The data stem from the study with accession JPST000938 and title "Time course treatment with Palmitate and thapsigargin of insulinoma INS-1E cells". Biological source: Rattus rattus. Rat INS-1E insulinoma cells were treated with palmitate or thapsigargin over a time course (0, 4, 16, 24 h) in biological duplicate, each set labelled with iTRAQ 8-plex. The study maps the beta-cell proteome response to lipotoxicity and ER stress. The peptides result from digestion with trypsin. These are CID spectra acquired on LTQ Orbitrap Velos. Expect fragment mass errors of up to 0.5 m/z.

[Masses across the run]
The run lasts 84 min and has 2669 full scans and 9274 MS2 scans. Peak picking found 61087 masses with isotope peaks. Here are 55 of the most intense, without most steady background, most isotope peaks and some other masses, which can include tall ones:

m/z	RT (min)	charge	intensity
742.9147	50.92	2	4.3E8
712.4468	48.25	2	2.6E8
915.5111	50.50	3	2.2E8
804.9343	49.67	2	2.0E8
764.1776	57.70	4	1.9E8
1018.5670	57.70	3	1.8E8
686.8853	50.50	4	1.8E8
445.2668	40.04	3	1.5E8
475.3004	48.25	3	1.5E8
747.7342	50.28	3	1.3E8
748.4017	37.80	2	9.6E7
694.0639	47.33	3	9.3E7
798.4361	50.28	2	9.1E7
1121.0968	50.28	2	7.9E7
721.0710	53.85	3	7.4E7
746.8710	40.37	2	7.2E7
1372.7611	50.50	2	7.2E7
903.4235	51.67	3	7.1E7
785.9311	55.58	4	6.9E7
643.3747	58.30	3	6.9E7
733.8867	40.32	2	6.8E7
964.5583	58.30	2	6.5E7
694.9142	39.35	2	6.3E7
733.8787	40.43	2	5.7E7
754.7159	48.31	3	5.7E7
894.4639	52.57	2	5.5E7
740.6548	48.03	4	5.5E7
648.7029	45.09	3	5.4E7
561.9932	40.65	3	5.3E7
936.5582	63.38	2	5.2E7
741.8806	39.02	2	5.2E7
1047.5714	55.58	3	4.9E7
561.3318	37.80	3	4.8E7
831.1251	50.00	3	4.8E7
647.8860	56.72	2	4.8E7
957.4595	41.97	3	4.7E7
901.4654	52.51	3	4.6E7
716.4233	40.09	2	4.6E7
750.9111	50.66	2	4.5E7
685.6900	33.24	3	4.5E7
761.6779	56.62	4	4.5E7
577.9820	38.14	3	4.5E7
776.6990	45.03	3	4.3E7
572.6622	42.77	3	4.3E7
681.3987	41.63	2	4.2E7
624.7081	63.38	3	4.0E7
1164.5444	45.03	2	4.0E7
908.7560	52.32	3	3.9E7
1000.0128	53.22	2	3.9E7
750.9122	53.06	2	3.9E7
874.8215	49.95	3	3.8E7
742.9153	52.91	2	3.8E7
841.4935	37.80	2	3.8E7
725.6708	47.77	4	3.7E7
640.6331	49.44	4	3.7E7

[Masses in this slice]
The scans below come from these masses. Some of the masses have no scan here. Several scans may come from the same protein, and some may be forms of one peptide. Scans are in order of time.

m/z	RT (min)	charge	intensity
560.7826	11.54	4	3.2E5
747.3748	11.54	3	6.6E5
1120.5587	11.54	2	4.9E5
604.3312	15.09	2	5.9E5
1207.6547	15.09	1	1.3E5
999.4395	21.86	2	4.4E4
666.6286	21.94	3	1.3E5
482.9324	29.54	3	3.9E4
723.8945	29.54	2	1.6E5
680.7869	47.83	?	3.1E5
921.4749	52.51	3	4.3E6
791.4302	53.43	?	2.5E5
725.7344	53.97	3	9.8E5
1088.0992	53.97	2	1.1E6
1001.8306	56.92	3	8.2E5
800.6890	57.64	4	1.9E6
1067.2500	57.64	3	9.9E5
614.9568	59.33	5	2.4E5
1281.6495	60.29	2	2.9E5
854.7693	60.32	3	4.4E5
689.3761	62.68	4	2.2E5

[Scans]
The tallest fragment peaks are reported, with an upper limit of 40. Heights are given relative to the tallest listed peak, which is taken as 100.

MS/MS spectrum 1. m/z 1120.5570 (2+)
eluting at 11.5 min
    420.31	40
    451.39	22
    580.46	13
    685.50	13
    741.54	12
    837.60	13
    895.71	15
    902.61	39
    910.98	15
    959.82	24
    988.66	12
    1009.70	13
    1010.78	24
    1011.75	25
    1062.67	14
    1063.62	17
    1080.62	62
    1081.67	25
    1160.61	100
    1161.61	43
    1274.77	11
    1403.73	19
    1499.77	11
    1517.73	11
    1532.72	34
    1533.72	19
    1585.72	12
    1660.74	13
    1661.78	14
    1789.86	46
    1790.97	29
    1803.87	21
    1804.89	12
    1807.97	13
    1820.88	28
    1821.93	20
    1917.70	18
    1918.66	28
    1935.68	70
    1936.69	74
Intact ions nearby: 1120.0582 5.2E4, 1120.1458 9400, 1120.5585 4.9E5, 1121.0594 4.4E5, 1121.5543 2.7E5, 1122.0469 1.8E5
Putative peptide: (+304.21)-DQHFRGDNEEQEK(+304.21) - confident
Protein: Nuclear cap-binding protein subunit 2 (Ncbp2, B1WC40, Rattus norvegicus)
Explained peaks:
1160.61  b7
1080.62  y6
1789.86  b12
1161.61  b7 isotope
420.31  b1
1532.72  b10
1790.97  b12 isotope
1820.88  y12
1081.67  y6 isotope
451.39  y1
1803.87  y12-NH3
1821.93  y12 isotope
1533.72  b10 isotope
1403.73  b9
1063.62  y6-NH3
895.71  b12 2+
910.98  y12 2+
1062.67  y6-H2O
1661.78  b11 isotope
1660.74  b11
685.50  b3
580.46  y2
837.60  y4
1804.89  y12-NH3 isotope
988.66  b5
1274.77  b8

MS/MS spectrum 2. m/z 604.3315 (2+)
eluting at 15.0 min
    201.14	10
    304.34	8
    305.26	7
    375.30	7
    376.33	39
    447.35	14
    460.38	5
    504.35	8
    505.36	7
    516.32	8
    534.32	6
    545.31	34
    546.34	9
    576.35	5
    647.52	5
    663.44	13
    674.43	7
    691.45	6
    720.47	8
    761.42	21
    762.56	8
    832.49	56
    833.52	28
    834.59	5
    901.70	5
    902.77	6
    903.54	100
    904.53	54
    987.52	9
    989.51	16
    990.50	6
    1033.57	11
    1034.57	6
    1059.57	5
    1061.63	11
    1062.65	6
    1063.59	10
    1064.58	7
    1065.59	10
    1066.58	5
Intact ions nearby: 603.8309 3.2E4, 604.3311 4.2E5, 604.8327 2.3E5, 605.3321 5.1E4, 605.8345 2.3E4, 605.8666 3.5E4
Putative peptide: (+304.21)-AASEGLAER - confident
Protein: tRNA (guanine(26)-N(2))-dimethyltransferase (Trmt1, A0A140UHW6, Rattus norvegicus)
Explained peaks:
832.49  y8
376.33  b1
545.31  y5
761.42  y7
447.35  b2
663.44  b4
1033.57  b8
546.34  y5 isotope
762.56  y7 isotope
516.32  b3-H2O
304.34  y2
720.47  b5
674.43  y6
375.30  y3
1034.57  b8 isotope
534.32  b3

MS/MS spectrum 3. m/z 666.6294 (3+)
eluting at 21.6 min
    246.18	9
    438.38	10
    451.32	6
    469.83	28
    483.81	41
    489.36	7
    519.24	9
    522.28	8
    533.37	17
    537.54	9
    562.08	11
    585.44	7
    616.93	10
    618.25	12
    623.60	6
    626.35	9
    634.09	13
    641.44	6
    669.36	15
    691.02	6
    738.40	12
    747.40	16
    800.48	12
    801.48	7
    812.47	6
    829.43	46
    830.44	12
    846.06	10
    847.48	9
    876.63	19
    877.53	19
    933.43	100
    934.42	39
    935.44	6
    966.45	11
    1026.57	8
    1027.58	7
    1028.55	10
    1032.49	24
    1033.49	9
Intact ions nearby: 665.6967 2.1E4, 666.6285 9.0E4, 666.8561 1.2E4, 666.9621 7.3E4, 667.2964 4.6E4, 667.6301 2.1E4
Putative peptide: (+304.21)-C(+57.02)GFC(+57.02)HVGEEENEAR - confident
Protein: PHD finger protein 6 (Phf6, A6KUK6, Rattus norvegicus)
Explained peaks:
933.43  y8
829.43  b4
483.81  b5 2+
934.42  y8 isotope
1032.49  y9
533.37  b6 2+
747.40  y6
669.36  b3
830.44  b4 isotope
618.25  y5
562.08  b7 2+
966.45  b5
246.18  y2
626.35  b8 2+
1033.49  y9 isotope
522.28  b2
489.36  y4
585.44  y10 2+
691.02  b9 2+
641.44  a3
812.47  b11 2+

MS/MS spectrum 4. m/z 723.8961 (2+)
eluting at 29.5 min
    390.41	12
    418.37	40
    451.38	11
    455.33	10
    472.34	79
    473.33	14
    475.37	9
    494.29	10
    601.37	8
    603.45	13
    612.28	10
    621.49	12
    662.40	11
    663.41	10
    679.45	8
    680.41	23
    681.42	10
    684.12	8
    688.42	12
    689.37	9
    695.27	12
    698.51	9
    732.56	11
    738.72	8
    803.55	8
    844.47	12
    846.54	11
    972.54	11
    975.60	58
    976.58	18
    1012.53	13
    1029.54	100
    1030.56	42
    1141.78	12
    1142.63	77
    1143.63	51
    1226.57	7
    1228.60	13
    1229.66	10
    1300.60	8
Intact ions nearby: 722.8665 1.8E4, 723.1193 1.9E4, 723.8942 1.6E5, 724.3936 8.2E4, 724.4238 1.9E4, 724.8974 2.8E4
Putative peptide: (+304.21)-IGQENEPSIR - confident
Protein: Alpha/beta-tubulin-N-acetyltransferase 9 (Nat9, F7FH79, Rattus norvegicus)
Explained peaks:
1029.54  y9
472.34  y4
1142.63  b8-NH3
975.60  b6
1143.63  b8-NH3 isotope
1030.56  y9 isotope
418.37  b1
976.58  b6 isotope
473.33  y4 isotope
603.45  b3
1012.53  y9-NH3
844.47  y7
390.41  a1
732.56  b4
846.54  b5
972.54  y8
455.33  y4-NH3
475.37  b2
698.51  y6-NH3
601.37  y5

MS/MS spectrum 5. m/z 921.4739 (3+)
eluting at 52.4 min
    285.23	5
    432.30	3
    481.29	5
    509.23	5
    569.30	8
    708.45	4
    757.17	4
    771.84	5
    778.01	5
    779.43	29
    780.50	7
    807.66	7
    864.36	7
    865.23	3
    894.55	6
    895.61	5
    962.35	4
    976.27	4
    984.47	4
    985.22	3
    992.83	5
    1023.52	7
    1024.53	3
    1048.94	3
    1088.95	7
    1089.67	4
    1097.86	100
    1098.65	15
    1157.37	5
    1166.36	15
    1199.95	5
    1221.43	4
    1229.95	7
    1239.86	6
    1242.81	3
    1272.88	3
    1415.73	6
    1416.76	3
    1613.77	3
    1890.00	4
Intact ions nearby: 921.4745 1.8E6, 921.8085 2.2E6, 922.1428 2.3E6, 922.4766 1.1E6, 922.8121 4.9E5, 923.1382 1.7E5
Putative peptide: (+304.21)-LPQPPEAENSTEQELEPSPPLR - tentative
Protein: Inositol 1,4,5-trisphosphate-gated calcium channel ITPR1 (Itpr1, P29994, Rattus norvegicus), if the peptide is right
Explained peaks:
1097.86  b17 2+
1166.36  b8
569.30  y5
285.23  y5 2+
984.47  b15 2+
1048.94  b16 2+

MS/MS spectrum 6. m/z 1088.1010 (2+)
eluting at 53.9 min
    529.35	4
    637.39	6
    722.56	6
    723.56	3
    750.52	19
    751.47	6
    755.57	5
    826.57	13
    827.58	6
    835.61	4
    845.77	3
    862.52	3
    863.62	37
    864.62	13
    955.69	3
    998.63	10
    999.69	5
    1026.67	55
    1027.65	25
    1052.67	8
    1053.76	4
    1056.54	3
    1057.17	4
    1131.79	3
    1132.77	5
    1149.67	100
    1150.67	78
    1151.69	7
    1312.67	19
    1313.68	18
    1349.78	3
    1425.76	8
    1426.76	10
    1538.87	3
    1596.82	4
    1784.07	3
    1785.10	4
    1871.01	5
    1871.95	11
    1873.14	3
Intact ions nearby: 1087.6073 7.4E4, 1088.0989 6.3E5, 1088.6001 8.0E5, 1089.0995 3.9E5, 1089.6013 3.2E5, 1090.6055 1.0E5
Putative peptide: (+304.21)-STSGLLYPPEAPELQIR - confident
Protein: Trafficking protein particle complex subunit 8 (Trappc8, F1M9W9, Rattus norvegicus)
Explained peaks:
1149.67  y10
1150.67  y10 isotope
1026.67  b7
863.62  b6
1027.65  b7 isotope
750.52  b5
1312.67  y11
1313.68  y11 isotope
826.57  y7
864.62  b6 isotope
998.63  a7
1425.76  y12
1052.67  y9
637.39  b4
751.47  b5 isotope
827.58  y7 isotope
722.56  a5
1871.01  b15-NH3
755.57  y6
1132.77  y10-NH3
1053.76  y9 isotope
835.61  a6
529.35  y4
1785.10  y16 isotope
1784.07  y16
1349.78  b10
955.69  y8
1131.79  y10-H2O
1538.87  y13

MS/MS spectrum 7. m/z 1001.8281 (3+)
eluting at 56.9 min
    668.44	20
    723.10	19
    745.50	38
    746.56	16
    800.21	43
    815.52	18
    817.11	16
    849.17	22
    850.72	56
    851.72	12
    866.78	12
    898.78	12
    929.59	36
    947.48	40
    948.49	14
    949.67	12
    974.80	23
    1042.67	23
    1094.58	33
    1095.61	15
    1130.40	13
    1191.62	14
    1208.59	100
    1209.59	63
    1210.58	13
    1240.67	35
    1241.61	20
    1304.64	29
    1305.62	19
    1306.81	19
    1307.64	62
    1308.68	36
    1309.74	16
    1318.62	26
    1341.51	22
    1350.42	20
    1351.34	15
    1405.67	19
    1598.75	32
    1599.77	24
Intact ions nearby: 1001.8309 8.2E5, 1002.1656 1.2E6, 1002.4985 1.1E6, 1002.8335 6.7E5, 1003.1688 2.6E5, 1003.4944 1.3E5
Putative peptide: (+304.21)-SYLFNIM(+15.99)DTPGHVNFSDEVTAGLR - confident
Protein: 116 kDa U5 small nuclear ribonucleoprotein component (Eftud2, F1LM66, Rattus norvegicus)
Explained peaks:
1208.59  y11
1209.59  y11 isotope
1307.64  y12
850.72  y16 2+
800.21  y15 2+
947.48  y9
745.50  y7
1308.68  y12 isotope
929.59  b5
1094.58  y10
1598.75  y15
1304.64  b8
1599.77  y15 isotope
1042.67  b6
849.17  b12 2+
668.44  b3
723.10  y13 2+
1405.67  b9
1306.81  y23 2+
1305.62  b8 isotope
815.52  b4
746.56  y7 isotope
817.11  y22 3+
1095.61  y10 isotope
1191.62  y11-NH3
948.49  y9 isotope
1130.40  b17 2+

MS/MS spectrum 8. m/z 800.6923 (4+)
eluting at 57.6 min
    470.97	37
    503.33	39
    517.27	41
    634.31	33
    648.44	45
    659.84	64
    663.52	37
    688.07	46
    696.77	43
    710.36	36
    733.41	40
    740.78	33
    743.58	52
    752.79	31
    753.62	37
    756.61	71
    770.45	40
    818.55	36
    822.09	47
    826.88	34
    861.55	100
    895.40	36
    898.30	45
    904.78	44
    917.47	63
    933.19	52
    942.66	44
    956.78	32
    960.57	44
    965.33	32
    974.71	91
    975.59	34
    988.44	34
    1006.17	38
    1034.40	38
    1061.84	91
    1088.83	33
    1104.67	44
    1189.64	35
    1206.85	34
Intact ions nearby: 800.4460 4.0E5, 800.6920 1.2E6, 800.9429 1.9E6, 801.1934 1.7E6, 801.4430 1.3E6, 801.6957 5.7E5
Putative peptide: (+304.21)-VLSEQLSQQTELFAEIERNQTK(+304.21) - fairly confident
Protein: Microtubule-actin cross-linking factor 1 (Macf1, D3ZHV2, Rattus norvegicus)
Explained peaks:
861.55  b5
974.71  b6
904.78  b13 2+
517.27  b2
733.41  b4
1006.17  y14 2+
1189.64  b8
975.59  b6 isotope
826.88  y11 2+

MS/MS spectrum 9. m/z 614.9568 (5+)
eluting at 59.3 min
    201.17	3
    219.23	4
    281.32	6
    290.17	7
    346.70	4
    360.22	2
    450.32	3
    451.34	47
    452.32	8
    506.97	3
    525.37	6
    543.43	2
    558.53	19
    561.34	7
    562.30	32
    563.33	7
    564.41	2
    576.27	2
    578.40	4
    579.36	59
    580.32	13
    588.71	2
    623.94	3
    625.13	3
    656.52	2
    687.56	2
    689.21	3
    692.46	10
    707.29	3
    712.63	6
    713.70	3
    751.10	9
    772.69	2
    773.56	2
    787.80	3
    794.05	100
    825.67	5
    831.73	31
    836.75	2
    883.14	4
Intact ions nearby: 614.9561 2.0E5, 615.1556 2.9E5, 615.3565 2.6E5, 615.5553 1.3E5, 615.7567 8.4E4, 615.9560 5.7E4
Putative peptide: (+304.21)-RLPDLIK(+304.21)EVLSM(+15.99)DDEIQK(+304.21) - confident
Protein: Glutamine--fructose-6-phosphate aminotransferase [isomerizing] 1 (Gfpt1, P82808, Rattus norvegicus)
Explained peaks:
794.05  b15 3+
579.36  y2
451.34  y1
562.30  y2-NH3
831.73  b16 3+
558.53  b9 3+
580.32  y2 isotope
692.46  y3
751.10  b14 3+
452.32  y1 isotope
563.33  y2-NH3 isotope
561.34  y2-H2O
450.32  b5 2+

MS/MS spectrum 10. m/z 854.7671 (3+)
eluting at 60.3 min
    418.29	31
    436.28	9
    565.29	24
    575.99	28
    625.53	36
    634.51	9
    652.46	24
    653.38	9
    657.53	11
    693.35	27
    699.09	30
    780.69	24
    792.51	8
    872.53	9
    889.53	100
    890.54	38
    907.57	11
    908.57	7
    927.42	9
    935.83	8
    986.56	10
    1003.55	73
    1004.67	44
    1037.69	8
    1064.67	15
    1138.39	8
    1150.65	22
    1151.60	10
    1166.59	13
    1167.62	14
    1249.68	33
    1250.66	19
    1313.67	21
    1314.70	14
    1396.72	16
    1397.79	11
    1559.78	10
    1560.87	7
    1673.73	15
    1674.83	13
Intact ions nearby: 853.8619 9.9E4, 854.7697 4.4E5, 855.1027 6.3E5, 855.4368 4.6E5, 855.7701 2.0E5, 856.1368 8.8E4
Putative peptide: (+304.21)-ISFPSANEVFYNPVQEFNR - confident
Protein: tRNA (guanine(26)-N(2))-dimethyltransferase (Trmt1, A0A140UHW6, Rattus norvegicus)
Explained peaks:
889.53  y7
1003.55  y8
1004.67  y8 isotope
890.54  y7 isotope
625.53  b9 2+
1249.68  b9
418.29  b1
699.09  b10 2+
575.99  b8 2+
693.35  y5
652.46  b3
565.29  y4
780.69  b11 2+
1150.65  b8
1313.67  y10
1250.66  b9 isotope
1396.72  b10
1673.73  b12
1314.70  y10 isotope
1674.83  b12 isotope
1166.59  y9
907.57  b6 or y15 2+
657.53  y10 2+
1397.79  b10 isotope
986.56  y8-NH3
1559.78  b11
1151.60  b8 isotope
653.38  b3 isotope
872.53  y7-NH3
634.51  b3-H2O
436.28  y3
792.51  y6
935.83  b14 2+
1560.87  b11 isotope

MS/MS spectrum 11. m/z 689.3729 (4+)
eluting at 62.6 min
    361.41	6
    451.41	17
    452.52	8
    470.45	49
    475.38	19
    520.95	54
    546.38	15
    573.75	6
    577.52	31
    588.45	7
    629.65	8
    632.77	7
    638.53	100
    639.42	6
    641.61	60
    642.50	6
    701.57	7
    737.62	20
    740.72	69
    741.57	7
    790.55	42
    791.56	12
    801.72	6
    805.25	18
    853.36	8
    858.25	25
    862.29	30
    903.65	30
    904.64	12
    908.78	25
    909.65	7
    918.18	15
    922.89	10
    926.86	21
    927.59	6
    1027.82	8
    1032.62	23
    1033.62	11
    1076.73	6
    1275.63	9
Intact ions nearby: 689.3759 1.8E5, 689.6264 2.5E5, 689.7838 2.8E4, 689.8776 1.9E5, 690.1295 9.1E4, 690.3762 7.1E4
Putative peptide: (+304.21)-GLAEDIENEVVQITW(+31.99)NRK(+304.21) - fairly confident
Protein: 116 kDa U5 small nuclear ribonucleoprotein component (Eftud2, F1LM66, Rattus norvegicus)
Explained peaks:
638.53  b9 2+
740.72  y9 2+
641.61  y7 2+
520.95  y5 2+
470.45  y4 2+
790.55  b5
577.52  y6 2+
862.29  y11 2+
903.65  b6
908.78  b14 2+
858.25  b13 2+
1032.62  b7
926.86  y12 2+
737.62  b11 2+
475.38  b2
805.25  y10 2+
451.41  y1
546.38  b3
791.56  b5 isotope
904.64  b6 isotope
1033.62  b7 isotope
1275.63  b9
801.72  b12 2+
361.41  y3 2+

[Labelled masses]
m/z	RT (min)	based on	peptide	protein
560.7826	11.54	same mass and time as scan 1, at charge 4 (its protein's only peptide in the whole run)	(+304.21)-DQHFRGDNEEQEK(+304.21)	Ncbp2 (rests on one peptide)
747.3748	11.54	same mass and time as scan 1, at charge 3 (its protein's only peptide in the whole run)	(+304.21)-DQHFRGDNEEQEK(+304.21)	Ncbp2 (rests on one peptide)
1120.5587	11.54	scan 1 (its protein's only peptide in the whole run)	(+304.21)-DQHFRGDNEEQEK(+304.21)	Ncbp2 (rests on one peptide)
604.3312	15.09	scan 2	(+304.21)-AASEGLAER	Trmt1
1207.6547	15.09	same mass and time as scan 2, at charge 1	(+304.21)-AASEGLAER	Trmt1
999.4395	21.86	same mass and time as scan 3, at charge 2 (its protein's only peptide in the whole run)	(+304.21)-C(+57.02)GFC(+57.02)HVGEEENEAR	Phf6 (rests on one peptide)
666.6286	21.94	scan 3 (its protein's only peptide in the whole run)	(+304.21)-C(+57.02)GFC(+57.02)HVGEEENEAR	Phf6 (rests on one peptide)
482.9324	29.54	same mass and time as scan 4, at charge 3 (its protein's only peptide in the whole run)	(+304.21)-IGQENEPSIR	Nat9 (rests on one peptide)
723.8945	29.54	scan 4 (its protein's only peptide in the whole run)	(+304.21)-IGQENEPSIR	Nat9 (rests on one peptide)
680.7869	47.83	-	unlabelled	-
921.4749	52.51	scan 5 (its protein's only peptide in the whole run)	(+304.21)-LPQPPEAENSTEQELEPSPPLR (uncertain)	Itpr1, if the peptide is right (rests on one peptide)
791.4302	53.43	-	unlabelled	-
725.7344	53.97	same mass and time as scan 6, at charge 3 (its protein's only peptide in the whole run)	(+304.21)-STSGLLYPPEAPELQIR	Trappc8 (rests on one peptide)
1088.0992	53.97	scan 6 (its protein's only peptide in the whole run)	(+304.21)-STSGLLYPPEAPELQIR	Trappc8 (rests on one peptide)
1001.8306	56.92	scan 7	(+304.21)-SYLFNIM(+15.99)DTPGHVNFSDEVTAGLR	Eftud2
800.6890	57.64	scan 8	(+304.21)-VLSEQLSQQTELFAEIERNQTK(+304.21)	Macf1
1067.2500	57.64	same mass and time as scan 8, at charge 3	(+304.21)-VLSEQLSQQTELFAEIERNQTK(+304.21)	Macf1
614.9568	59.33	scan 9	(+304.21)-RLPDLIK(+304.21)EVLSM(+15.99)DDEIQK(+304.21)	Gfpt1
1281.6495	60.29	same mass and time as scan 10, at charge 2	(+304.21)-ISFPSANEVFYNPVQEFNR	Trmt1
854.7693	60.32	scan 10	(+304.21)-ISFPSANEVFYNPVQEFNR	Trmt1
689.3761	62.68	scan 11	(+304.21)-GLAEDIENEVVQITW(+31.99)NRK(+304.21)	Eftud2

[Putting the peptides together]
- Scans 2 and 10: 2 peptides of tRNA (guanine(26)-N(2))-dimethyltransferase (Trmt1, A0A140UHW6, Rattus norvegicus). These scans cover residues 65-83 and 570-578 of its 663 residues.
- Scans 7 and 11: 2 peptides of 116 kDa U5 small nuclear ribonucleoprotein component (Eftud2, F1LM66, Rattus norvegicus). These scans cover residues 194-217 and 692-709 of its 969 residues.